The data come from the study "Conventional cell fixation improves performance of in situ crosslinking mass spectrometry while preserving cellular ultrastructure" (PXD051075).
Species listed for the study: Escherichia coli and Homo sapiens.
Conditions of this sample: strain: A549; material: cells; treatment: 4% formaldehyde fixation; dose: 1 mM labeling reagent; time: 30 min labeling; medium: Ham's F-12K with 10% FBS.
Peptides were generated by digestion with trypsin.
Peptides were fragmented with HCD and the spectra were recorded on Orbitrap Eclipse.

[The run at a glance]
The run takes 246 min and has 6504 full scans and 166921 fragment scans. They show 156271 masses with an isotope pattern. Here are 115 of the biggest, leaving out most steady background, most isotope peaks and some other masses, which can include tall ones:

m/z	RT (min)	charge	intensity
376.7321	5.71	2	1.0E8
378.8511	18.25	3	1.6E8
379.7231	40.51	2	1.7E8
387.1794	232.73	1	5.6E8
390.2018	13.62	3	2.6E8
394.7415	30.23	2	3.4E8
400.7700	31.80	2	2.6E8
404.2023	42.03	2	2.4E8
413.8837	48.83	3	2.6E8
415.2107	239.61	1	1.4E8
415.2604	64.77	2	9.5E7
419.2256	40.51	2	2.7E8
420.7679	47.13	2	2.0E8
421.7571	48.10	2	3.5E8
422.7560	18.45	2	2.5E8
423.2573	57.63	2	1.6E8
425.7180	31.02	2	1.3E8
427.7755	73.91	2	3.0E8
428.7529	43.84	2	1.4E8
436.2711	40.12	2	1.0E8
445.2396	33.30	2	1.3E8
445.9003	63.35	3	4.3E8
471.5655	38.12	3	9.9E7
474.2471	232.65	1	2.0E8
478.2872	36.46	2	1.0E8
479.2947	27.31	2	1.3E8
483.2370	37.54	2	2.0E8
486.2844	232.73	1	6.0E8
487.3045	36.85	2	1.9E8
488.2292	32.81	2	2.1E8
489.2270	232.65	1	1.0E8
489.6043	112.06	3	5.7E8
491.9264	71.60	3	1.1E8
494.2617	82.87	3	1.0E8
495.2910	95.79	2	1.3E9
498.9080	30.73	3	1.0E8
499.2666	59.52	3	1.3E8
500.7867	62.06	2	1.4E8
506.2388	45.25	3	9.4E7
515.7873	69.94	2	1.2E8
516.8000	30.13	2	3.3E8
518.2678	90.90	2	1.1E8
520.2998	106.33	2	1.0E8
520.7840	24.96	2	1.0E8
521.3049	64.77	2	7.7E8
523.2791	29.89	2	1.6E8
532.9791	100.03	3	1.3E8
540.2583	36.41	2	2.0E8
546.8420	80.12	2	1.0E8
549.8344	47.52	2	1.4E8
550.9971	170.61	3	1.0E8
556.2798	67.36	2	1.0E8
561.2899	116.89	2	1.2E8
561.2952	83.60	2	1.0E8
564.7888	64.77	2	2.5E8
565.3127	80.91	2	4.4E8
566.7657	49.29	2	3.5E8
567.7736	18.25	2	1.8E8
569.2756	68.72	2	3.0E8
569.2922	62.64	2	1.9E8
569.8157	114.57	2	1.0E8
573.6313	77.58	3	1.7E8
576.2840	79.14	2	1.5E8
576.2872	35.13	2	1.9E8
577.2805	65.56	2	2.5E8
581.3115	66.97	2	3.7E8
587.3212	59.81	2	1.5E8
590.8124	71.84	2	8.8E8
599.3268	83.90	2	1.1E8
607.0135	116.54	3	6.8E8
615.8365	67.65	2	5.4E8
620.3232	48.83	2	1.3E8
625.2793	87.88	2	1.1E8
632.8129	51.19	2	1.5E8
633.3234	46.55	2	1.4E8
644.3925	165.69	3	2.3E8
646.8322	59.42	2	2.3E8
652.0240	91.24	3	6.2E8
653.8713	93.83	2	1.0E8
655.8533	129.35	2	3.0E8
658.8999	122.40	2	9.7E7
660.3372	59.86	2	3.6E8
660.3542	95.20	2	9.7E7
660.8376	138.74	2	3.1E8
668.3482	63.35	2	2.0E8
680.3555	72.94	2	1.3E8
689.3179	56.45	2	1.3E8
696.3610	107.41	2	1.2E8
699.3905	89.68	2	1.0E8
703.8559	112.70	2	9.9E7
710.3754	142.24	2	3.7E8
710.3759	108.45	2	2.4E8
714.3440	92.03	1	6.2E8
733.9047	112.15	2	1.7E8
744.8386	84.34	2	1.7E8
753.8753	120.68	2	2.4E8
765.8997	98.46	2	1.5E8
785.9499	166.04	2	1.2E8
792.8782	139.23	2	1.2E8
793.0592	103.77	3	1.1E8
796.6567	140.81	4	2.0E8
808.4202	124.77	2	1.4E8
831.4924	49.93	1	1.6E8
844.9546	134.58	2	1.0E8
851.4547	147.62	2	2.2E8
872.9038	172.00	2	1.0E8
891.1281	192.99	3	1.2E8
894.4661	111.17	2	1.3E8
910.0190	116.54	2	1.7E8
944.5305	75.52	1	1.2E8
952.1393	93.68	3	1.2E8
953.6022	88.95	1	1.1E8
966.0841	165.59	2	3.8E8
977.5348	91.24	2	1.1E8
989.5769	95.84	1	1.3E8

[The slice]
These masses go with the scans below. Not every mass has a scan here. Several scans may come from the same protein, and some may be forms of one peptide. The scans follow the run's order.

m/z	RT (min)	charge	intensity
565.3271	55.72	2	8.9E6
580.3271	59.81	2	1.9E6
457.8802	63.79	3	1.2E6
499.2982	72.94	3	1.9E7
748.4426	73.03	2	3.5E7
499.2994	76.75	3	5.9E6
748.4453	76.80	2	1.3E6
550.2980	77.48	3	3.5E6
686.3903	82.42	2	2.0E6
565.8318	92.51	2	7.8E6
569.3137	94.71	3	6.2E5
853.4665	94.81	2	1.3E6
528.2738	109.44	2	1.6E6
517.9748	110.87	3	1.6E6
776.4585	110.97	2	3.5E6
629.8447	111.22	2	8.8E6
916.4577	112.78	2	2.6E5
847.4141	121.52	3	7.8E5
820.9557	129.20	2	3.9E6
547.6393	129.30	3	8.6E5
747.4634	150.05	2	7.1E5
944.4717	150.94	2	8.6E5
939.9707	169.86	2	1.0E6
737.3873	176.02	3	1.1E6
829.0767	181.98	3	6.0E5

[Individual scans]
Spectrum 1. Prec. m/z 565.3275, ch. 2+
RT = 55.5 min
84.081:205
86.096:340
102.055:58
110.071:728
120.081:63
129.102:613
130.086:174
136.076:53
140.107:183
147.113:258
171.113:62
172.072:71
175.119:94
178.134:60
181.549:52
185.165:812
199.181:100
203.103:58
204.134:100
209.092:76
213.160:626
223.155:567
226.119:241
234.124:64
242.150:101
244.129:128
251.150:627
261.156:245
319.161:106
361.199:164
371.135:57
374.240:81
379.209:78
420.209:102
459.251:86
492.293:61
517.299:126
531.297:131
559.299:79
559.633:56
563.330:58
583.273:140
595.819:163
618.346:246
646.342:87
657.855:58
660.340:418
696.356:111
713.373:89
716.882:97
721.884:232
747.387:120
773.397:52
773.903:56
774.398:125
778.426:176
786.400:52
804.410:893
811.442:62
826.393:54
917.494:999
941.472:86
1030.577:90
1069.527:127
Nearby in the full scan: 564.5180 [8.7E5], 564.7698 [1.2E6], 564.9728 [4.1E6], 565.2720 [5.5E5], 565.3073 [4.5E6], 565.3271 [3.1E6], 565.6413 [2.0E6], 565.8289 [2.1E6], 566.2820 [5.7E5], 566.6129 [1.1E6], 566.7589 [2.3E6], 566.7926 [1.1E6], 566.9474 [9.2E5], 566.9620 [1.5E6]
Peak labels: y1 147.113, y4 517.299, y5 618.346, y6 747.387, y7 804.410, y8 917.494, y8 2+ 459.251, y9 1030.577, b2 213.160, y1-H2O 129.102, y1-NH3 130.086, y7-H2O 786.400, a2 185.165, Imm-K-NH3 84.081, Imm-L/I 86.096, Imm-E 102.055
Top candidate: VLLGETGK[Propionyl]EK
ID confidence: probable
From: Small ribosomal subunit protein uS17 (RPS11, P62280)

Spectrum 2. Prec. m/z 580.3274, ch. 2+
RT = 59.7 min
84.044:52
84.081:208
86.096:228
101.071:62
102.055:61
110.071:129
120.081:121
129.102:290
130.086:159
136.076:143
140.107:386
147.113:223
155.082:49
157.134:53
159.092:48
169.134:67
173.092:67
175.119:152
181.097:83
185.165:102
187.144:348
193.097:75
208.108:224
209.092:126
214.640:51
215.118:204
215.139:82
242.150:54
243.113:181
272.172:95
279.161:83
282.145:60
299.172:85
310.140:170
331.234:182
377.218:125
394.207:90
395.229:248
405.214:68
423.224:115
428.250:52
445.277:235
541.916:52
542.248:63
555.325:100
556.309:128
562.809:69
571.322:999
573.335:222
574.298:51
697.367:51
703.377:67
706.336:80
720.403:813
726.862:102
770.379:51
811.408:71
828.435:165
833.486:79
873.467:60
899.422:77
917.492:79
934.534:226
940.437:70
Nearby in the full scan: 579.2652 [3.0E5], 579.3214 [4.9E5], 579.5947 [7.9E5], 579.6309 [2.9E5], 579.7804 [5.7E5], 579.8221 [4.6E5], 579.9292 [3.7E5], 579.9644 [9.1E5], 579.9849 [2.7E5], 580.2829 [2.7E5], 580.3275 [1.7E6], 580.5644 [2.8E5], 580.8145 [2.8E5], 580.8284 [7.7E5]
Peak labels: y1 147.113, y2 331.234, y3 445.277, y4 573.335, y5 720.403, y6 833.486, y7 934.534, y1-H2O 129.102, y1-NH3 130.086, y3-NH3 428.250, y4-H2O 555.325, y4-NH3 556.309, y5-NH3 703.377, b2-H2O 208.108, b2-NH3 209.092, b3-NH3 310.140, b4-NH3 423.224, b6-H2O 697.367, b7-H2O 811.408, a1 101.071, a3 299.172, precursor-H2O 2+ 571.322, int(TI-CO) 187.144, int(TI) 215.139, int(FQNK[Propionyl]) 574.298, Imm-Q-NH3 84.044, Imm-K-NH3 84.081, Imm-L/I 86.096, Imm-F 120.081
Top candidate: QPTIFQNK[Propionyl]K
ID confidence: probable
From: Small ribosomal subunit protein uS17 (RPS11, P62280)

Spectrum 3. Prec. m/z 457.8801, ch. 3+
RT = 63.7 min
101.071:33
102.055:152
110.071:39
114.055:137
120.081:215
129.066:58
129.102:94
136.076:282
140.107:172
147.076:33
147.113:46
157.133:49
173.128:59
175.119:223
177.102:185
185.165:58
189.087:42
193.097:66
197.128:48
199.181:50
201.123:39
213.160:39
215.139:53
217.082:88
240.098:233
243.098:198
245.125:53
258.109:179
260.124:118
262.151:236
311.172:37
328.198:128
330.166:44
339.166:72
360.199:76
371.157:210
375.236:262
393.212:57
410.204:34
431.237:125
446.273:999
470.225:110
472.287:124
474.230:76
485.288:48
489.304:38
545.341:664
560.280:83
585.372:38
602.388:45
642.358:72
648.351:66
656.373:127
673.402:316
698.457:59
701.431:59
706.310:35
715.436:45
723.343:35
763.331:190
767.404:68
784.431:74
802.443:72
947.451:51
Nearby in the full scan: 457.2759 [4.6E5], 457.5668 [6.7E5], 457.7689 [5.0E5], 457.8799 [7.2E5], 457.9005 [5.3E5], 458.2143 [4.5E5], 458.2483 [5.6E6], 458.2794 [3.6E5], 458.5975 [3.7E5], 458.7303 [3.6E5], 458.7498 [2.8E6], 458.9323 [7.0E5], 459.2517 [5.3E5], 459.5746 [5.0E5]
Peak labels: y1 175.119, y5 706.310, y6 763.331, y7 947.451, y7 2+ 474.230, a2 177.102, Imm-H 110.071, Imm-F 120.081, Imm-Y 136.076
Top candidate: GFGYK[Propionyl]GSC[Carbamidomethyl]FHR
ID confidence: uncertain
From: Peptidyl-prolyl cis-trans isomerase A (PPIA, P62937), if the peptide is right

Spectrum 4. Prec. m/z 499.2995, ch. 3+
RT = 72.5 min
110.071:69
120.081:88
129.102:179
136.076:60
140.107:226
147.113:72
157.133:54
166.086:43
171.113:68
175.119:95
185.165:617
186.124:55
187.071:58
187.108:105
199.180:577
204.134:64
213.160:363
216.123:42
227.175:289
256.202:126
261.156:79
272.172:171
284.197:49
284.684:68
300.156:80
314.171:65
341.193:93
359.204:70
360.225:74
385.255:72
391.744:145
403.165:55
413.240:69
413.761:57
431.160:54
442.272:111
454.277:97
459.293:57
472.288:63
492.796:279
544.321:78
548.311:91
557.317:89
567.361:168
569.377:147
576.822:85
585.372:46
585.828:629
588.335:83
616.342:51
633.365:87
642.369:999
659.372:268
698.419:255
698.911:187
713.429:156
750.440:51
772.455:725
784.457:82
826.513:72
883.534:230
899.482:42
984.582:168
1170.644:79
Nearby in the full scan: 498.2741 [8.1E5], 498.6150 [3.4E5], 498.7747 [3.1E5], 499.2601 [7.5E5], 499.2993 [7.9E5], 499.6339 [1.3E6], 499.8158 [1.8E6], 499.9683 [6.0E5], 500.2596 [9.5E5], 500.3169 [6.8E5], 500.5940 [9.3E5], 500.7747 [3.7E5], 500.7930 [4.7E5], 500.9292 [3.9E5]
Compared with scan 1, the neutral mass is about 366.24 Da heavier. Recurring here: that scan's b2. Moved by the same mass, divided by the ion's charge: scan 1's y4 to 883.534 (y7 here), y5 to 984.582 (y8 here), y7 to 1170.644 (y10 here), y8 2+ to 642.369 (y11 2+ here).
Peak labels: y1 175.119, y2 272.172, y3 385.255, y4 569.377, y5 698.419, y6 826.513, y6 2+ 413.761, y7 883.534, y7 2+ 442.272, y8 984.582, y8 2+ 492.796, y9 2+ 557.317, y10 1170.644, y10 2+ 585.828, y11 2+ 642.369, y12 2+ 698.911, b2 213.160, y9-H2O 2+ 548.311, y10-H2O 2+ 576.822, y11-H2O 2+ 633.365, a2 185.165, int(LG) 171.113, int(GK) 186.124, int(GE) 187.071, int(LL-CO) 199.180, int(LL) 227.175, int(LLG) 284.197, int(LGE) 300.156, int(EK[Propionyl]) 314.171, int(LLGE) 413.240
Top candidate: VLLGETGKEK[Propionyl]LPR
ID confidence: probable
From: Small ribosomal subunit protein uS17 (RPS11, P62280)

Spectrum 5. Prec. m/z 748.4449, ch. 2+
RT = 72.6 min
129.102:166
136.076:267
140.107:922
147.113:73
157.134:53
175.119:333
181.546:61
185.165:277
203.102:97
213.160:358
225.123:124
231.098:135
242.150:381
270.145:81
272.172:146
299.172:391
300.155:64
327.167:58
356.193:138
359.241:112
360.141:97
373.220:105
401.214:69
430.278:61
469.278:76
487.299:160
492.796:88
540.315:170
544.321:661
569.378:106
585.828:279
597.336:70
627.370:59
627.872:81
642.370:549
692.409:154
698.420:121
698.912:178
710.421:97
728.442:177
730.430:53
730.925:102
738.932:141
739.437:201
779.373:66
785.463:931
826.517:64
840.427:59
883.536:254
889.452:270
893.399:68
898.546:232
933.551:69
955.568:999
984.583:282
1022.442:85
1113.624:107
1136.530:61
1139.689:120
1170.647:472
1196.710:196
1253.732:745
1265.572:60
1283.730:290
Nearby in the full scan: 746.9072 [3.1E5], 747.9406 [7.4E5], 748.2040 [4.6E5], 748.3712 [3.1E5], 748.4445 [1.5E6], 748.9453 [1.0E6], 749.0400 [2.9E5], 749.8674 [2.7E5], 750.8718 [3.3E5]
Same neutral mass as scan 4, at another charge and at about the same time. The peaks in common include scan 4's y6, y7, y8, y8 2+, y10, y10 2+, y11 2+ and y12 2+.
Peak labels: y1 175.119, y2 272.172, y4 569.378, y5 698.420, y6 826.517, y7 883.536, y8 984.583, y8 2+ 492.796, y9 1113.624, y10 1170.647, y10 2+ 585.828, y11 1283.730, y11 2+ 642.370, y12 2+ 698.912, b2 213.160, a2 185.165, precursor-H2O 2+ 739.437, int(LGE) 300.155
Top candidate: VLLGETGKEK[Propionyl]LPR
ID confidence: probable
From: Small ribosomal subunit protein uS17 (RPS11, P62280)

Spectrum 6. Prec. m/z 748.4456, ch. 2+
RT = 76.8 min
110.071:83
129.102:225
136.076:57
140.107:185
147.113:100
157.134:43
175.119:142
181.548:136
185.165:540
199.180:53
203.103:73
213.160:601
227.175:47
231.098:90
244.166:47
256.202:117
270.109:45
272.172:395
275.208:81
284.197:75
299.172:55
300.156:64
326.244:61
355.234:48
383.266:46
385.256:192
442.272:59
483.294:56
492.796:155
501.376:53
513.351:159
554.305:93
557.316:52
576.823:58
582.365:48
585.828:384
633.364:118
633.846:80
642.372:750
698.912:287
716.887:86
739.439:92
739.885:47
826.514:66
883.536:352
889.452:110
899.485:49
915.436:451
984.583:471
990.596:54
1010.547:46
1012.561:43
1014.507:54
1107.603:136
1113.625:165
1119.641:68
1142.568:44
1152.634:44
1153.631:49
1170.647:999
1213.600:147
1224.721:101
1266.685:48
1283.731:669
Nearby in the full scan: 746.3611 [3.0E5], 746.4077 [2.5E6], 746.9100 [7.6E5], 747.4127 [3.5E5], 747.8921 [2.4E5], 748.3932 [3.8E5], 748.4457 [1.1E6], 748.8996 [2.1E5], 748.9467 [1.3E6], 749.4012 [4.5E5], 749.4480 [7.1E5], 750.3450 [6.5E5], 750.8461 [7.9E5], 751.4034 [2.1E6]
The same neutral mass as scan 4, in a different charge state, but 4 min later. A modification may sit on another residue here, which would move the fragments between the two sites. Shared peaks include scan 4's y7 2+, y8, y8 2+, y9 2+, y10, y10 2+, y11 2+ and y12 2+.
Peak labels: y1 175.119, y2 272.172, y3 385.256, y4 513.351, y6 826.514, y7 883.536, y7 2+ 442.272, y8 984.583, y8 2+ 492.796, y9 1113.625, y9 2+ 557.316, y10 1170.647, y10 2+ 585.828, y11 1283.731, y11 2+ 642.372, y12 2+ 698.912, b2 213.160, b3 326.244, b4 383.266, b11 1224.721, y10-H2O 1152.634, y10-NH3 1153.631, y10-H2O 2+ 576.823, y11-H2O 2+ 633.364, a2 185.165, precursor-H2O 2+ 739.439, int(LL-CO) 199.180, int(ET-CO) 203.103, int(LL) 227.175, int(ET) 231.098, int(LLG) 284.197, int(LGE) 300.156
Top candidate: VLLGETGK[Propionyl]EKLPR
ID confidence: probable
From: Small ribosomal subunit protein uS17 (RPS11, P62280)

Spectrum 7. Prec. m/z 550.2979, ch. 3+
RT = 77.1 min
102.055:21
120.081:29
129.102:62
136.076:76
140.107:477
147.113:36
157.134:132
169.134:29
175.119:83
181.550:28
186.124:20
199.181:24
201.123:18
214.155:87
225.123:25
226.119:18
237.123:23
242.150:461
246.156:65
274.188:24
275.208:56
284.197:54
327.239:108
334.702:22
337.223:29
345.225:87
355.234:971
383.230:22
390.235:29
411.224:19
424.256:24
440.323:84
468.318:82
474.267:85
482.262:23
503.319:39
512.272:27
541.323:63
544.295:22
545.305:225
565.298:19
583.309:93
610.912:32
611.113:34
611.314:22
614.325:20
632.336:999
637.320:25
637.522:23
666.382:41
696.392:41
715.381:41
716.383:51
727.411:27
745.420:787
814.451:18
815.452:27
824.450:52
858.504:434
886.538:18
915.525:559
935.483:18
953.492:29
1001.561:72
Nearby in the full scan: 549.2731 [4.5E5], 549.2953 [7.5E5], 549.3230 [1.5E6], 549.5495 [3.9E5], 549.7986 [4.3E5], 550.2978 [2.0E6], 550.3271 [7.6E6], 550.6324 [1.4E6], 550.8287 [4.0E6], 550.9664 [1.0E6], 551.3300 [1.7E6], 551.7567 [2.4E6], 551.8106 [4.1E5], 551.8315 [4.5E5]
Peak labels: y1 147.113, y2 275.208, y3 390.235, y4 503.319, y5 666.382, y7 824.450, y8 953.492, b3 383.230, b4 512.272, b5 583.309, b6 696.392, y1-H2O 129.102, y8-H2O 935.483, b5-H2O 565.298, a3 355.234, precursor-H2O 3+ 544.295, int(PK[Propionyl]E) 411.224, int(PK[Propionyl]EA) 482.262, Imm-E 102.055, Imm-Y 136.076
Top candidate: TPK[Propionyl]EAIEGTYIDKK
ID confidence: uncertain
From: Small ribosomal subunit protein uS17 (RPS11, P62280), if the peptide is right

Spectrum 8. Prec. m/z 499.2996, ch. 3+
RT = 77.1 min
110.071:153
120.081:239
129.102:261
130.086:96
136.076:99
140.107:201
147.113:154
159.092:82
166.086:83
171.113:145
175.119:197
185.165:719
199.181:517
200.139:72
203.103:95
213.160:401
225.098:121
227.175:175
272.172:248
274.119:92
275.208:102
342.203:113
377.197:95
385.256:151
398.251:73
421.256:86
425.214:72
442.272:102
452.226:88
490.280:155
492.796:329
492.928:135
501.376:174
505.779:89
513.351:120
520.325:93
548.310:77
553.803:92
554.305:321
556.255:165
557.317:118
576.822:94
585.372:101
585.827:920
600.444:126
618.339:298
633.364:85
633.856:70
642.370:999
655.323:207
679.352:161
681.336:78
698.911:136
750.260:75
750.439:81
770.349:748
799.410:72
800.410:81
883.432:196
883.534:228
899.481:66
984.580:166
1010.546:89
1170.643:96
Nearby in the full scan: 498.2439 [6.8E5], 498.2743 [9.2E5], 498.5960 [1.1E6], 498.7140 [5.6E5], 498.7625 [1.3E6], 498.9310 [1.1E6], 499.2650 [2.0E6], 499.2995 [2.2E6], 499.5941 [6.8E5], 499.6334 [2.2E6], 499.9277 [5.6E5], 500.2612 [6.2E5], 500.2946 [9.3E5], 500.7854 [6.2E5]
The same precursor as scan 4, but 5 min later. A modification may sit on another residue here, which would move the fragments between the two sites. Shared peaks include scan 4's y7 2+, y8, y8 2+, y9 2+, y10, y10 2+, y11 2+ and y12 2+.
Peak labels: y1 175.119, y2 272.172, y3 385.256, y4 513.351, y7 883.534, y7 2+ 442.272, y8 984.580, y8 2+ 492.796, y9 2+ 557.317, y10 1170.643, y10 2+ 585.827, y11 2+ 642.370, y12 2+ 698.911, b2 213.160, y9-H2O 2+ 548.310, y10-H2O 2+ 576.822, y11-H2O 2+ 633.364, y11-NH3 2+ 633.856, a2 185.165, int(LG) 171.113, int(LL-CO) 199.181, int(LL) 227.175
Top candidate: VLLGETGK[Propionyl]EKLPR
ID confidence: probable
From: Small ribosomal subunit protein uS17 (RPS11, P62280)

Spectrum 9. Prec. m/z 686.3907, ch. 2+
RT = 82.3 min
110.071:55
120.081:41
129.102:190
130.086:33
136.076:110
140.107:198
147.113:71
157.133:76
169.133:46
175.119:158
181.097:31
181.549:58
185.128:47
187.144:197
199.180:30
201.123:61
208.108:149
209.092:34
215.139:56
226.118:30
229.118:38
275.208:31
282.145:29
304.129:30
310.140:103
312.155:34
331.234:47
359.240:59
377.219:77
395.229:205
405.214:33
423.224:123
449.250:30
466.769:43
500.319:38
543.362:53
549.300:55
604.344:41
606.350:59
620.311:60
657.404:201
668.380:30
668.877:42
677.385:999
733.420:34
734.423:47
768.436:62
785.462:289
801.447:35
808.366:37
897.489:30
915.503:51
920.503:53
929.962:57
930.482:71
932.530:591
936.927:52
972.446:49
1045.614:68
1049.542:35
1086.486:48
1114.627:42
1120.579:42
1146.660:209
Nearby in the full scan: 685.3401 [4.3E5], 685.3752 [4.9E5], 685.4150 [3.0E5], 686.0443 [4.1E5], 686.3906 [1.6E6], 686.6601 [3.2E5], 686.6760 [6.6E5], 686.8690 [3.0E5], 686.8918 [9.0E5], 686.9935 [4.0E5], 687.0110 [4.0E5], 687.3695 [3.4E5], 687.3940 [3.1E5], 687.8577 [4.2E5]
Compared with scan 2, the neutral mass is about 212.13 Da heavier. Moved by the same mass: scan 2's y1 to 359.240 (y2 here), y2 to 543.362 (y3 here), y3 to 657.404 (y4 here), y4 to 785.462 (y5 here), y5 to 932.530 (y6 here).
Peak labels: y1 175.119, y2 359.240, y3 543.362, y4 657.404, y5 785.462, y6 932.530, y6 2+ 466.769, y7 1045.614, y8 1146.660, b2 226.118, y5-NH3 768.436, y6-NH3 915.503, b2-H2O 208.108, b2-NH3 209.092, b3-NH3 310.140, b4-NH3 423.224, precursor-H2O 2+ 677.385, int(TI-CO) 187.144, int(TI) 215.139, Imm-F 120.081
Top candidate: QPTIFQNK[Propionyl]K[Propionyl]R
ID confidence: probable
From: Small ribosomal subunit protein uS17 (RPS11, P62280)

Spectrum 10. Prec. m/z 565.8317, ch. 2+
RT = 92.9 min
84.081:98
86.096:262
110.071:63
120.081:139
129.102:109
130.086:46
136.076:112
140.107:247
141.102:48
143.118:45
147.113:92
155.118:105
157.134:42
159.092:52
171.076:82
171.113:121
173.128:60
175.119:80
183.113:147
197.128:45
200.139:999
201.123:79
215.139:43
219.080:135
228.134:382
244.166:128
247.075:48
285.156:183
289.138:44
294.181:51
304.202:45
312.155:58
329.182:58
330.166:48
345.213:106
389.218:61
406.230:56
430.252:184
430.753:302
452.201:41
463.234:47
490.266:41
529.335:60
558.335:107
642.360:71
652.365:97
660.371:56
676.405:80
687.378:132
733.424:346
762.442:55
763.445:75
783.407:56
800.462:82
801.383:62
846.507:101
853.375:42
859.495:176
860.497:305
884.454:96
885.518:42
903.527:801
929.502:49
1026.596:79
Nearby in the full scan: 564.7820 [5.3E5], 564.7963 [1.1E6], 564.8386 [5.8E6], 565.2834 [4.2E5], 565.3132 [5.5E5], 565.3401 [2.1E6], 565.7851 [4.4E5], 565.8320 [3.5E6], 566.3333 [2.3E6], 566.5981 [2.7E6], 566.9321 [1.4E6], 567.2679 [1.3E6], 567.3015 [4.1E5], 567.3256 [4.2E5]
Peak labels: y1 147.113, y2 244.166, y3 345.213, y4 529.335, y5 676.405, y6 733.424, y7 846.507, y8 903.527, b2 228.134, b3 285.156, y1-H2O 129.102, y1-NH3 130.086, y8-H2O 885.518, a2 200.139, int(IG-CO) 143.118, int(IG) 171.113, int(GFK[Propionyl]) 389.218, int(GFK[Propionyl]T) 490.266, Imm-K-NH3 84.081, Imm-L/I 86.096, Imm-F 120.081
Top candidate: NIGLGFK[Propionyl]TPK
ID confidence: probable
From: Small ribosomal subunit protein uS17 (RPS11, P62280)

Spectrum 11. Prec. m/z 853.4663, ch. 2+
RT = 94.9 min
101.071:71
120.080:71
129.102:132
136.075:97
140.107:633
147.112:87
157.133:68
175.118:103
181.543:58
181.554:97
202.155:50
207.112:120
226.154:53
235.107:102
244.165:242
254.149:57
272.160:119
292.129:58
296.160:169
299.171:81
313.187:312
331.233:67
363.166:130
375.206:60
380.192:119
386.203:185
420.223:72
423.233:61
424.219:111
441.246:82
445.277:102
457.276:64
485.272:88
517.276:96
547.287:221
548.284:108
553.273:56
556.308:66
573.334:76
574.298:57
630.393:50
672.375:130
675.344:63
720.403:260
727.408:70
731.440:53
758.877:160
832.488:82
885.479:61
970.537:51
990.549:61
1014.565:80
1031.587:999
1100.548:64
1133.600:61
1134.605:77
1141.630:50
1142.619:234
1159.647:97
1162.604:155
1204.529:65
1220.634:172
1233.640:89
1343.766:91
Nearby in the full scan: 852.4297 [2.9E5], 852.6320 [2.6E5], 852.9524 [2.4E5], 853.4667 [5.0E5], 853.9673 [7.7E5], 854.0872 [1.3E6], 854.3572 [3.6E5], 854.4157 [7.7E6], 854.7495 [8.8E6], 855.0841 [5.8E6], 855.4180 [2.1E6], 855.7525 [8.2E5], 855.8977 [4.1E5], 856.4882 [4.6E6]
Compared with scan 2, this peptide measures about 546.28 Da heavier. Shared peaks include scan 2's y1, y2, y3, y4 and y5.
Peak labels: y1 147.112, y2 331.233, y3 445.277, y4 573.334, y5 720.403, y8 1031.587, y9 1159.647, y10 1343.766, b2 235.107, b3 363.166, b4 547.287, b5 675.344, b9 1133.600, y1-H2O 129.102, y4-NH3 556.308, y8-NH3 1014.565, y9-H2O 1141.630, y9-NH3 1142.619, y11-H2O 2+ 727.408, a2 207.112, int(YQ) 292.129, int(NK[Propionyl]) 299.171, int(QK[Propionyl]) 313.187, int(QK[Propionyl]Q) 441.246, int(FQNK[Propionyl]) 574.298, Imm-Q 101.071, Imm-F 120.080, Imm-Y 136.075, b9 13C 1134.605
Top candidate: AYQK[Propionyl]QPTIFQNK[Propionyl]K
ID confidence: probable
From: Small ribosomal subunit protein uS17 (RPS11, P62280)

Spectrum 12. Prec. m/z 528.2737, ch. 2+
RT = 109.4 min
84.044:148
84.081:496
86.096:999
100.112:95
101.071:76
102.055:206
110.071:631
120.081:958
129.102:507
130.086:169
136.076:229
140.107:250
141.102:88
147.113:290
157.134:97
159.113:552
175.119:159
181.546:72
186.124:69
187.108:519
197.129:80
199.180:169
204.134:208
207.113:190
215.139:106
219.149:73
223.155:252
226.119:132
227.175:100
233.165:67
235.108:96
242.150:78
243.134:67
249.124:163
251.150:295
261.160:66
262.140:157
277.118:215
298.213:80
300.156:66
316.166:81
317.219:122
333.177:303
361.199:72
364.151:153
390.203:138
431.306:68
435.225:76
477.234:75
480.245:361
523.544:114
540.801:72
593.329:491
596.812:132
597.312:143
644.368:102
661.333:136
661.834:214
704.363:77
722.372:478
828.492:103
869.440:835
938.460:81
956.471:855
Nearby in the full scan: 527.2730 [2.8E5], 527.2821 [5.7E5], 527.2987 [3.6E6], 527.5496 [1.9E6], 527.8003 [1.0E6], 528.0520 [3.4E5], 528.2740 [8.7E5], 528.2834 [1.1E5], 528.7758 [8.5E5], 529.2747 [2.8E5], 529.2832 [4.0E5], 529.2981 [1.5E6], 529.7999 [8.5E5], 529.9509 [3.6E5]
Peak labels: y1 147.113, y2 262.140, y3 333.177, y4 480.245, y5 593.329, y6 722.372, y7 869.440, y7 2+ 435.225, y8 956.471, b2 187.108, y1-H2O 129.102, y1-NH3 130.086, y6-H2O 704.363, y8-H2O 938.460, b3-H2O 316.166, a2 159.113, int(SF-CO) 207.113, int(EL-CO) 215.139, int(LF-CO) 233.165, int(SF) 235.108, int(EL) 243.134, int(FE-CO) 249.124, int(LF) 261.160, int(FE) 277.118, int(SFE) 364.151, int(FEL) 390.203, int(SFEL) 477.234, Imm-E-H2O 84.044, Imm-K-NH3 84.081, Imm-L/I 86.096, Imm-E 102.055, Imm-F 120.081
Top candidate: VSFELFADK
ID confidence: secure
From: Peptidyl-prolyl cis-trans isomerase A (PPIA, P62937)

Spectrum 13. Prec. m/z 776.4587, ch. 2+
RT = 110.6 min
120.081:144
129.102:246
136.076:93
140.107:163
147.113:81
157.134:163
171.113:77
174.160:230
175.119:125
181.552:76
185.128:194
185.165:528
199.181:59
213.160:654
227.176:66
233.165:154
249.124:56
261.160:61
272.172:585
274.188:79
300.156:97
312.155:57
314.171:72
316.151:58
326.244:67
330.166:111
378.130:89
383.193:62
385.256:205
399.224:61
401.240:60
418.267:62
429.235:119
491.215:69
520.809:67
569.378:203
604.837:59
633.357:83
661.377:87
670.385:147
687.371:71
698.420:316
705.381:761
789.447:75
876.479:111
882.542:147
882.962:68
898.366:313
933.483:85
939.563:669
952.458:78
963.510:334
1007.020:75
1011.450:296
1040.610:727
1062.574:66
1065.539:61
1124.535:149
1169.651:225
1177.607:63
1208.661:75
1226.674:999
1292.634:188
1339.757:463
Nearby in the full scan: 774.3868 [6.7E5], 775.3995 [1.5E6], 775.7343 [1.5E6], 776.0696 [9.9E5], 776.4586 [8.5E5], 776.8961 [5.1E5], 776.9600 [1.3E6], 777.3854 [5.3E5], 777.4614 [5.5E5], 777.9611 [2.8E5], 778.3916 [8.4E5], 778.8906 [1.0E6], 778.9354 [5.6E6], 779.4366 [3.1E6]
Compared with scan 8, the neutral mass is about 56.03 Da heavier. Shared peaks include scan 8's b2, y1, y2 and y3. Shifted by that mass, divided by the ion's charge: that scan's y4 to 569.378, y7 to 939.563, y8 to 1040.610, y8 2+ to 520.809, y10 to 1226.674.
Peak labels: y1 175.119, y2 272.172, y3 385.256, y4 569.378, y5 698.420, y6 882.542, y7 939.563, y8 1040.610, y8 2+ 520.809, y9 1169.651, y10 1226.674, y11 1339.757, b2 213.160, b3 326.244, y10-H2O 1208.661, y10-H2O 2+ 604.837, y11-H2O 2+ 661.377, a2 185.165, int(LG) 171.113, int(LL-CO) 199.181, int(LL) 227.176, int(LGE) 300.156, int(K[Propionyl]E) 314.171
Top candidate: VLLGETGK[Propionyl]EK[Propionyl]LPR
ID confidence: probable
From: Small ribosomal subunit protein uS17 (RPS11, P62280)

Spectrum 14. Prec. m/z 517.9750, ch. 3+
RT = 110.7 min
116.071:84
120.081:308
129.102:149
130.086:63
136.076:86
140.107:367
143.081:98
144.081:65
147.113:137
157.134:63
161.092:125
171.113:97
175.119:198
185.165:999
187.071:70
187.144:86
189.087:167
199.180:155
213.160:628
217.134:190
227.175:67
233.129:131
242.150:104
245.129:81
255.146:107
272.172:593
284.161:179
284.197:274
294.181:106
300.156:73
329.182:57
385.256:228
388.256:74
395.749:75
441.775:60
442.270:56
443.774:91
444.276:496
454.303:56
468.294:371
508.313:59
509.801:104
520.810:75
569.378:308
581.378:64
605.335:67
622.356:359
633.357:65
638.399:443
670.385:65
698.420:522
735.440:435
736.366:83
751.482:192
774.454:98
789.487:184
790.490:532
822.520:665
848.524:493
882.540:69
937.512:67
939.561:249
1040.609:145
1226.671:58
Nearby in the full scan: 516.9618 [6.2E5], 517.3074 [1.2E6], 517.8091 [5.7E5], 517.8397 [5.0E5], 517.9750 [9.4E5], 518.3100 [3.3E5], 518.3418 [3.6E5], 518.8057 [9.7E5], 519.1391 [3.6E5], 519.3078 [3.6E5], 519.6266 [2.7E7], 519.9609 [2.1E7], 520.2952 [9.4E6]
Same neutral mass as scan 13, in a different charge state and at about the same time. Shared peaks include scan 13's y3, y4, y5, y6, y7, y8, y8 2+ and y10.
Peak labels: y1 175.119, y2 272.172, y3 385.256, y4 569.378, y5 698.420, y6 882.540, y6 2+ 441.775, y7 939.561, y8 1040.609, y8 2+ 520.810, y10 1226.671, b2 213.160, y2-NH3 255.146, a2 185.165, int(LLG) 284.197, int(LGE) 300.156
Top candidate: VLLGETGK[Propionyl]EK[Propionyl]LPR
ID confidence: probable
From: Small ribosomal subunit protein uS17 (RPS11, P62280)

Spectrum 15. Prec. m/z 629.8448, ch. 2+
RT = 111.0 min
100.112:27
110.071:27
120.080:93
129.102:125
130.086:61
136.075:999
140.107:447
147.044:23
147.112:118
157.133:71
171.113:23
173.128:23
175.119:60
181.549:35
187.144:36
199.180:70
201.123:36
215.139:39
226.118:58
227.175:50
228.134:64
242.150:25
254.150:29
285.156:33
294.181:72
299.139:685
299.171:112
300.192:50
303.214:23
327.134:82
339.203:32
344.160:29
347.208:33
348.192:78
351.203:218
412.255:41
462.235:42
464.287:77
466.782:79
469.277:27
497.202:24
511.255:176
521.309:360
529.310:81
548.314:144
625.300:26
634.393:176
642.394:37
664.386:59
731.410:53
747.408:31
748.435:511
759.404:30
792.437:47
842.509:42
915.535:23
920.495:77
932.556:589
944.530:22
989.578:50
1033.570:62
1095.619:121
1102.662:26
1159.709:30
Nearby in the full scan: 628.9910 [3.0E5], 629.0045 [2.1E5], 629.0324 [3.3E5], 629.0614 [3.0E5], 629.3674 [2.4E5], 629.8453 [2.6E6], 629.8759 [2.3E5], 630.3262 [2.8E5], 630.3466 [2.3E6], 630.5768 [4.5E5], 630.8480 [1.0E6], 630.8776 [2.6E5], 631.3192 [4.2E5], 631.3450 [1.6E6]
Peak labels: y1 147.112, y2 294.181, y3 351.203, y4 464.287, y5 521.309, y6 634.393, y7 748.435, y8 932.556, y8 2+ 466.782, y9 1095.619, y9 2+ 548.314, b2 327.134, b3 511.255, b4 625.300, y1-H2O 129.102, y1-NH3 130.086, y7-NH3 731.410, y8-NH3 915.535, a2 299.139, int(IG) 171.113, int(NI) 228.134, int(NIG) 285.156, int(K[Propionyl]N) 299.171, int(YK[Propionyl]) 348.192, int(K[Propionyl]NI) 412.255, int(YK[Propionyl]N) 462.235, int(K[Propionyl]NIG) 469.277, Imm-F 120.080, Imm-Y 136.075
Top candidate: YYK[Propionyl]NIGLGFK
ID confidence: probable
From: Small ribosomal subunit protein uS17 (RPS11, P62280)

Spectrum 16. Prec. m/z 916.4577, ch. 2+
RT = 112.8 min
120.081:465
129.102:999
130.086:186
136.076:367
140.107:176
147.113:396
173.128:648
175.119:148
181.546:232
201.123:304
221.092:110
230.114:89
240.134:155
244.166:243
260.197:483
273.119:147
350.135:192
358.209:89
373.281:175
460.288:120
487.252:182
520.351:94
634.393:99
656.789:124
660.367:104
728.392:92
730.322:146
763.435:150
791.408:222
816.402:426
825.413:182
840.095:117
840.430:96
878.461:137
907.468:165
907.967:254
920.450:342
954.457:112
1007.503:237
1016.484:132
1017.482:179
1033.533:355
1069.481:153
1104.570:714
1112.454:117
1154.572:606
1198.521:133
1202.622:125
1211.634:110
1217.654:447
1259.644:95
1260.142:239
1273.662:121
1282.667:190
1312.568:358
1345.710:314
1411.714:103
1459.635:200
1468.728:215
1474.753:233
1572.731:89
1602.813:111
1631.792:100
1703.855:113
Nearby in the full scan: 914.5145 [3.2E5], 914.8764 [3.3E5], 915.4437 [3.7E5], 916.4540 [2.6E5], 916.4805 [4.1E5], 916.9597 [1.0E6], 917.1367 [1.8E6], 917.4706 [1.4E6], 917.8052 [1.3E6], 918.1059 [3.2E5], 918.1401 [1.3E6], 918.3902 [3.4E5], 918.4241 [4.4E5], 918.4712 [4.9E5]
Peak labels: y1 147.113, y2 260.197, y3 373.281, y4 520.351, y5 634.393, y6 763.435, y7 878.461, y8 1007.503, y9 1154.572, y10 1282.667, y11 1411.714, y12 1468.728, y13 1631.792, y13 2+ 816.402, b2 201.123, b7 825.413, b8 954.457, b9 1069.481, b10 1198.521, b11 1312.568, b11 2+ 656.789, b12 1459.635, b12 2+ 730.322, b13 1572.731, y1-H2O 129.102, y1-NH3 130.086, a2 173.128, int(YG) 221.092, int(YGE) 350.135, Imm-F 120.081, Imm-Y 136.076
Top candidate: SIYGEKFEDENFILK
ID confidence: secure
From: Peptidyl-prolyl cis-trans isomerase A (PPIA, P62937)
Another precursor seems to contribute: KTQEQLALEMAELTAR, charge 2, m/z 916.48; its peaks: y1 175.119, b3 358.209, y4 460.288, b4 487.252, y6 660.367, b6 728.392, y7 791.408, y8 920.450, y9 1033.533, y10 1104.570, y11 1217.654, y12 1345.710, y13 1474.753, y14 1602.813, y15 1703.855

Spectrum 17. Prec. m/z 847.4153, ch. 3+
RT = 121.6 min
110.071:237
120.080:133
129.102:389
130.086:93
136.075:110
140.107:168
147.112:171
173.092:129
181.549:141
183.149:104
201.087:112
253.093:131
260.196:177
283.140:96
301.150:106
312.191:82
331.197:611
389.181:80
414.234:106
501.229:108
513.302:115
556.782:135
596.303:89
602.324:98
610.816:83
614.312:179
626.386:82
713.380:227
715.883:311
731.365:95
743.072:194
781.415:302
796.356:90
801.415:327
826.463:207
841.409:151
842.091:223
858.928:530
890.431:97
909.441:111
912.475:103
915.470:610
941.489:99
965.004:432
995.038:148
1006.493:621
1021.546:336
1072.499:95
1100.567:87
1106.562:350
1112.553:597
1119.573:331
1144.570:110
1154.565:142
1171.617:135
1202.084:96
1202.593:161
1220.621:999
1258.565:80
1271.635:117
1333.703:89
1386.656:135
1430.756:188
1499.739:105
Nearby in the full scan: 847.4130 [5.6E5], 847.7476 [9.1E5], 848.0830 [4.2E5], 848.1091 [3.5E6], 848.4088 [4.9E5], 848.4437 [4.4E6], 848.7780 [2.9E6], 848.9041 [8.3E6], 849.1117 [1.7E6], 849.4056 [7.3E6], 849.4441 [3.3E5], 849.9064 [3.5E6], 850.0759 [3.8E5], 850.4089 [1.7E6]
Peak labels: y1 147.112, y2 260.196, y9 1154.565, y21 2+ 1202.084, b8 796.356, b9 909.441, b10 1072.499, b12 1258.565, b13 1386.656, y1-H2O 129.102, y1-NH3 130.086, precursor-H2O 3+ 841.409, Imm-H 110.071, Imm-F 120.080, Imm-Y 136.075, y21 2+ 13C 1202.593
Top candidate: HNGTGGK[Carbamidomethyl]SIYGEKFEDENFILK
ID confidence: outside chance
From: Peptidyl-prolyl cis-trans isomerase A (PPIA, P62937), if the peptide is right

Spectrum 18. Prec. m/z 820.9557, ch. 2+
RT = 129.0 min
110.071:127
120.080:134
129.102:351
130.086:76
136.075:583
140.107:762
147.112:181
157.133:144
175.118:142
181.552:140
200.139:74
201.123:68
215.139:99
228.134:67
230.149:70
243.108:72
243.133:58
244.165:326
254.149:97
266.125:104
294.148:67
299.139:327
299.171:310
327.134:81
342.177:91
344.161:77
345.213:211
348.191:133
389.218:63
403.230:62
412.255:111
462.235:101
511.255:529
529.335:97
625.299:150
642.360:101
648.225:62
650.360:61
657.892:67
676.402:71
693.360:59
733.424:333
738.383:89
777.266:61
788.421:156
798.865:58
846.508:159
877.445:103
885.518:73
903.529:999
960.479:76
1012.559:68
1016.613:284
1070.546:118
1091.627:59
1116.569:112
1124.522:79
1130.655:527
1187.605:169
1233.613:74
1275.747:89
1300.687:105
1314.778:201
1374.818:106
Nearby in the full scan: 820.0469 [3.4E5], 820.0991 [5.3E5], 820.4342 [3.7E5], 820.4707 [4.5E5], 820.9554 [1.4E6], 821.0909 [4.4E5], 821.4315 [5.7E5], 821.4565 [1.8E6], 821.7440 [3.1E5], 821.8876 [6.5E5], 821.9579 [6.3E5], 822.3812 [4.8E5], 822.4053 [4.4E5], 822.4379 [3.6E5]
Compared with scan 15, the neutral mass is about 382.22 Da heavier. The peaks in common include scan 15's b2, b3, b4 and y1. Shifted by that mass: that scan's y2 to 676.402 (y5 here), y3 to 733.424 (y6 here), y4 to 846.508 (y7 here), y5 to 903.529 (y8 here), y6 to 1016.613 (y9 here).
Peak labels: y1 147.112, y2 244.165, y3 345.213, y4 529.335, y5 676.402, y6 733.424, y7 846.508, y8 903.529, y9 1016.613, y10 1130.655, y11 1314.778, y11 2+ 657.892, b2 327.134, b3 511.255, b4 625.299, b5 738.383, y1-H2O 129.102, y1-NH3 130.086, y8-H2O 885.518, a2 299.139, int(NI-CO) 200.139, int(NI) 228.134, int(K[Propionyl]N) 299.171, int(YK[Propionyl]) 348.191, int(GFK[Propionyl]) 389.218, int(K[Propionyl]NI) 412.255, int(YK[Propionyl]N) 462.235, Imm-F 120.080, Imm-Y 136.075
Top candidate: YYK[Propionyl]NIGLGFK[Propionyl]TPK
ID confidence: probable
From: Small ribosomal subunit protein uS17 (RPS11, P62280)

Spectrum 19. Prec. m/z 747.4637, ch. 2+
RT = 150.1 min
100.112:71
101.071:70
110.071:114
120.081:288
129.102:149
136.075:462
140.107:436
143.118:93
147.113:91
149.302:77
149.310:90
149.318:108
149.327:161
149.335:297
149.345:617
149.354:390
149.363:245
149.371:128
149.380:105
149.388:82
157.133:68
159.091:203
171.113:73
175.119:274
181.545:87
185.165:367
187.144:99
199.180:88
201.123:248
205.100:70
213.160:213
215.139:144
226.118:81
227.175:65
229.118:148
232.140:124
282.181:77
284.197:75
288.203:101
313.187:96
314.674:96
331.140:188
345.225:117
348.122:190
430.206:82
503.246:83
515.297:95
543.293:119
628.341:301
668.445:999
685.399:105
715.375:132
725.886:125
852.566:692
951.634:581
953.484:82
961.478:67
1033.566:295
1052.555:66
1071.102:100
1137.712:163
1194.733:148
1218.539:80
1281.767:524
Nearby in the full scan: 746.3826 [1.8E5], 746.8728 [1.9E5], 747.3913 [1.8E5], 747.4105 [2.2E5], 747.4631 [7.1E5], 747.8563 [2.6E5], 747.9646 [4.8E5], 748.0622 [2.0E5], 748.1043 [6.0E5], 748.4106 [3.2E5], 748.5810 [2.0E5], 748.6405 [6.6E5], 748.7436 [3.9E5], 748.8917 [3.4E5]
Peak labels: y1 175.119, y2 232.140, y3 345.225, y6 668.445, y7 852.566, y8 951.634, y9 1137.712, y10 1194.733, y11 1281.767, b2 213.160, b5 543.293, b3-H2O 282.181, a2 185.165, a5 515.297, int(IIG) 284.197, int(SGW) 331.140, int(VSGW) 430.206, Imm-W 159.091
Top candidate: LVSGWVK[Propionyl]PIIIGR
ID confidence: probable
From: Isocitrate dehydrogenase [NADP] cytoplasmic (IDH1, O75874)

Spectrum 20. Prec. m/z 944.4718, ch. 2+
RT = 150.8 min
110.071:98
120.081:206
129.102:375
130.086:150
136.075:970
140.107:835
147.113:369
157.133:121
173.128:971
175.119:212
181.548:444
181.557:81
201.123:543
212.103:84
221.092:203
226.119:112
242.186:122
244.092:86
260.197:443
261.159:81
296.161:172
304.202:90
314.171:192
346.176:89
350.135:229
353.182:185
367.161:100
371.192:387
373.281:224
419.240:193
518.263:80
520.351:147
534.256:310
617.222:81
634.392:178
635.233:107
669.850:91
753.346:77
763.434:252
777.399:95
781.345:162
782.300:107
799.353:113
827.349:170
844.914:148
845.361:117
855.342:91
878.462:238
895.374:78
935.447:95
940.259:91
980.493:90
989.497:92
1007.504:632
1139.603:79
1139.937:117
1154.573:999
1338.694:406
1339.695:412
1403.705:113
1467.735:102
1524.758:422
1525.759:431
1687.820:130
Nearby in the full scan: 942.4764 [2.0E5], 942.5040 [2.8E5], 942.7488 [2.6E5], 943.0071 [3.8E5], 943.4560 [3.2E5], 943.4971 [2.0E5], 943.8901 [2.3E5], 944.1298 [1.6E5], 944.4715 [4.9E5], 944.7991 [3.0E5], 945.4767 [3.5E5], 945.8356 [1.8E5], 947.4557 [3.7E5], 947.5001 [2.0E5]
Relative to scan 16, the neutral mass is about 56.03 Da heavier. Shared peaks include that scan's y2, y3, y4, y5, y6, y7, y8 and y9. Moved by the same mass: that scan's y10 to 1338.694, y11 to 1467.735, y12 to 1524.758, y13 to 1687.820.
Peak labels: y1 147.113, y2 260.197, y3 373.281, y4 520.351, y5 634.392, y6 763.434, y7 878.462, y8 1007.504, y9 1154.573, y10 1338.694, y10 2+ 669.850, y11 1467.735, y12 1524.758, y13 1687.820, b2 201.123, y1-H2O 129.102, y1-NH3 130.086, y2-H2O 242.186, y8-H2O 989.497, b3-H2O 346.176, a2 173.128, int(YG) 221.092, int(EN) 244.092, int(FI) 261.159, int(EK[Propionyl]-H2O) 296.161, int(EK[Propionyl]) 314.171, int(YGE) 350.135, int(GEK[Propionyl]-H2O) 353.182, int(GEK[Propionyl]) 371.192, int(GEK[Propionyl]F) 518.263, int(YGEK[Propionyl]) 534.256, Imm-F 120.081, Imm-Y 136.075, y10 13C 1339.695, y12 13C 1525.759
Top candidate: SIYGEK[Propionyl]FEDENFILK
ID confidence: probable
From: Peptidyl-prolyl cis-trans isomerase A (PPIA, P62937)

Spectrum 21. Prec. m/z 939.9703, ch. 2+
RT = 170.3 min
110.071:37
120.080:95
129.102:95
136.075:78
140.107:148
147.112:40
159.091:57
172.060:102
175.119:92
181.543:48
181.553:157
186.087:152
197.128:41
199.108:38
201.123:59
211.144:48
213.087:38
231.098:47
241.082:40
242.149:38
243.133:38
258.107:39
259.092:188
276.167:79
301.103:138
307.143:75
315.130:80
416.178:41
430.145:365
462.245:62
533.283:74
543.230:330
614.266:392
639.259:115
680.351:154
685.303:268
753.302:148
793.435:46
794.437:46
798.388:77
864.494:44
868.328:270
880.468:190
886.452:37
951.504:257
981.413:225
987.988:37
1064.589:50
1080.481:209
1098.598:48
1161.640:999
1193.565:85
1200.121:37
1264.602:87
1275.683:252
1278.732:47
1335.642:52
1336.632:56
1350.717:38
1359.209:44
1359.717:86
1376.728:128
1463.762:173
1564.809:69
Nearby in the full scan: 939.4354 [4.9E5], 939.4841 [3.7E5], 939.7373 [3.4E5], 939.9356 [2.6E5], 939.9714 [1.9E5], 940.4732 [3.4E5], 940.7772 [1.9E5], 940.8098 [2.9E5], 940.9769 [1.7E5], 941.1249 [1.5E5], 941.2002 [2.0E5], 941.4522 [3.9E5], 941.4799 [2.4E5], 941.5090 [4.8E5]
Peak labels: y1 175.119, y2 276.167, y3 462.245, y4 533.283, y5 680.351, y6 793.435, y7 880.468, y8 951.504, y9 1064.589, y10 1161.640, y11 1275.683, y12 1376.728, y13 1463.762, y14 1564.809, b2 186.087, b3 315.130, b4 416.178, int(SI) 201.123, int(PI) 211.144, int(ET-H2O) 213.087, int(ET) 231.098, int(QE) 258.107, Imm-F 120.080, Imm-W 159.091, y6 13C 794.437
Top candidate: GQETSTNPIASIFAWTR
ID confidence: secure
From: Isocitrate dehydrogenase [NADP] cytoplasmic (IDH1, O75874)

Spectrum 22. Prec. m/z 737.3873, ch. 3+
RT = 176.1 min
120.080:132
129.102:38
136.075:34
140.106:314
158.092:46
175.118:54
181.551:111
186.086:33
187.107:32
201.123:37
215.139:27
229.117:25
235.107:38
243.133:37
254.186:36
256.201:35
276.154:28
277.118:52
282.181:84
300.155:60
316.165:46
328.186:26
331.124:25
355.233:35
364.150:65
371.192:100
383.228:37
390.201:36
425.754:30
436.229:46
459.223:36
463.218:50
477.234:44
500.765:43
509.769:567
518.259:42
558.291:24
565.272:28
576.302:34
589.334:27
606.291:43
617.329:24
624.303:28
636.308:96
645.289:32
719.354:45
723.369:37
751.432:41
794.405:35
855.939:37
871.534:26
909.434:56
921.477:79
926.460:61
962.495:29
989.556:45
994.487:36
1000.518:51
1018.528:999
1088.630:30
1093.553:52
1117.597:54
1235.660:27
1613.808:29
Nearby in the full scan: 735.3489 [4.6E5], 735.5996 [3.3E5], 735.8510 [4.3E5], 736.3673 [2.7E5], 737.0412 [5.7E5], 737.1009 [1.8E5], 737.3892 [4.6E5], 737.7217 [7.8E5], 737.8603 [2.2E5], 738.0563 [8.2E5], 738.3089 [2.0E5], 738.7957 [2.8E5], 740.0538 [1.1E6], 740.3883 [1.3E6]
Peak labels: y1 175.118, y3 436.229, y4 565.272, y5 636.308, y7 921.477, y8 1018.528, y8 2+ 509.769, y9 1117.597, b2 187.107, b4 463.218, b5 576.302, b6 723.369, b7 794.405, b8 909.434, b9 1093.553, y1-NH3 158.092, y8-H2O 1000.518, y8-H2O 2+ 500.765, b3-H2O 316.165, b5-H2O 558.291, int(EL-CO) 215.139, int(SF) 235.107, int(EL) 243.133, int(PK[Propionyl]-CO) 254.186, int(FE) 277.118, int(PK[Propionyl]) 282.181, int(DK[Propionyl]) 300.155, int(SFE) 364.150, int(ADK[Propionyl]) 371.192, int(PK[Propionyl]T) 383.228, int(FEL) 390.201, int(SFEL) 477.234, int(FADK[Propionyl]) 518.259, Imm-F 120.080
Top candidate: VSFELFADK[Propionyl]VPK[Propionyl]TAENFR
ID confidence: probable
From: Peptidyl-prolyl cis-trans isomerase A (PPIA, P62937)

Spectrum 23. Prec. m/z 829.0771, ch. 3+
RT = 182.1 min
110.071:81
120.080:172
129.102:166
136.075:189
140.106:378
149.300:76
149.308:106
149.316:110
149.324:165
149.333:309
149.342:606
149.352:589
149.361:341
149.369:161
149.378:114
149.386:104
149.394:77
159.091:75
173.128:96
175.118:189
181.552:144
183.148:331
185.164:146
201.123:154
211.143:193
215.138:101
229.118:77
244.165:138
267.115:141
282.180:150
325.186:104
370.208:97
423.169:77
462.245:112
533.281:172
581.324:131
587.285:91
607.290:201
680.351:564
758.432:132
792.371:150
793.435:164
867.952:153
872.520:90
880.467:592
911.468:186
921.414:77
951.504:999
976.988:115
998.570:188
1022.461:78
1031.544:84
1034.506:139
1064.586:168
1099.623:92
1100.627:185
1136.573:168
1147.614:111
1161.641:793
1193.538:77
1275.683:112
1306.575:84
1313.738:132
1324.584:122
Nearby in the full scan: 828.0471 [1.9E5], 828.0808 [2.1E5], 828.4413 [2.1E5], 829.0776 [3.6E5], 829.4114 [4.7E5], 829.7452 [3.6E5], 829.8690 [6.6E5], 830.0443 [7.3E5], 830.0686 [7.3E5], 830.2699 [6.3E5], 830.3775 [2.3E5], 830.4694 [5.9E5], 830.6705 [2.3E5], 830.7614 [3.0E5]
Compared with scan 21, the neutral mass is about 606.28 Da heavier. Recurring here: scan 21's y4, y5, y6, y7, y8, y9, y10 and y11. Shifted by that mass: that scan's b2 to 792.371 (b6 here), b3 to 921.414 (b7 here), b4 to 1022.461 (b8 here).
Peak labels: y1 175.118, y3 462.245, y4 533.281, y5 680.351, y6 793.435, y7 880.467, y8 951.504, y9 1064.586, y10 1161.641, y10 2+ 581.324, y11 1275.683, y16 2+ 911.468, b3 423.169, b4 607.290, b6 792.371, b7 921.414, b8 1022.461, b11 1324.584, b11-H2O 1306.575, a2 267.115, int(SI-CO) 173.128, int(PI-CO) 183.148, int(SI) 201.123, int(PI) 211.143, int(PIA) 282.180, int(NPI) 325.186, int(QK[Propionyl]G) 370.208, Imm-F 120.080, Imm-Y 136.075, Imm-W 159.091
Top candidate: MYQK[Propionyl]GQETSTNPIASIFAWTR
ID confidence: probable
From: Isocitrate dehydrogenase [NADP] cytoplasmic (IDH1, O75874)

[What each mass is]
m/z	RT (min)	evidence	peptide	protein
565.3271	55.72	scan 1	VLLGETGK[Propionyl]EK	RPS11
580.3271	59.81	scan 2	QPTIFQNK[Propionyl]K	RPS11
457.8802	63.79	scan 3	GFGYK[Propionyl]GSC[Carbamidomethyl]FHR (only a guess)	PPIA, if the peptide is right
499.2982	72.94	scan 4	VLLGETGKEK[Propionyl]LPR	RPS11
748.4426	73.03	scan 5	VLLGETGKEK[Propionyl]LPR	RPS11
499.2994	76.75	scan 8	VLLGETGK[Propionyl]EKLPR	RPS11
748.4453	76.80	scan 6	VLLGETGK[Propionyl]EKLPR	RPS11
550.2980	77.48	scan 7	TPK[Propionyl]EAIEGTYIDKK (uncertain)	RPS11, if the peptide is right
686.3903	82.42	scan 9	QPTIFQNK[Propionyl]K[Propionyl]R	RPS11
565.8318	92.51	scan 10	NIGLGFK[Propionyl]TPK	RPS11
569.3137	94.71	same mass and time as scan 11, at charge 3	AYQK[Propionyl]QPTIFQNK[Propionyl]K	RPS11
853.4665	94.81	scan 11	AYQK[Propionyl]QPTIFQNK[Propionyl]K	RPS11
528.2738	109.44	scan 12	VSFELFADK	PPIA
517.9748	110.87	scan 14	VLLGETGK[Propionyl]EK[Propionyl]LPR	RPS11
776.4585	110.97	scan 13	VLLGETGK[Propionyl]EK[Propionyl]LPR	RPS11
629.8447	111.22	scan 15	YYK[Propionyl]NIGLGFK	RPS11
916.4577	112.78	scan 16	SIYGEKFEDENFILK	PPIA
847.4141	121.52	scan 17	HNGTGGK[Carbamidomethyl]SIYGEKFEDENFILK (only a guess)	PPIA, if the peptide is right
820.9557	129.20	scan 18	YYK[Propionyl]NIGLGFK[Propionyl]TPK	RPS11
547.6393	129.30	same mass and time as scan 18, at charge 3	YYK[Propionyl]NIGLGFK[Propionyl]TPK	RPS11
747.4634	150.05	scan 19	LVSGWVK[Propionyl]PIIIGR	IDH1
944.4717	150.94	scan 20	SIYGEK[Propionyl]FEDENFILK	PPIA
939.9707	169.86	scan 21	GQETSTNPIASIFAWTR	IDH1
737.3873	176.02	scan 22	VSFELFADK[Propionyl]VPK[Propionyl]TAENFR	PPIA
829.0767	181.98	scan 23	MYQK[Propionyl]GQETSTNPIASIFAWTR	IDH1

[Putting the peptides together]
- Scans 1, 2, 4, 5, 6, 8, 9, 10, 11, 13, 14, 15 and 18: 8 peptides of Small ribosomal subunit protein uS17 (RPS11, P62280). These scans cover residues 9-48 of its 158 residues. Scan 7 may belong here too.
- Scans 12, 16, 20 and 22: 3 peptides of Peptidyl-prolyl cis-trans isomerase A (PPIA, P62937). These scans cover residues 20-37 and 77-91 of its 165 residues. Scans 3 and 17 may belong here too.
- Scans 19, 21 and 23: 3 peptides of Isocitrate dehydrogenase [NADP] cytoplasmic (IDH1, O75874). These scans cover residues 120-132 and 318-338 of its 414 residues.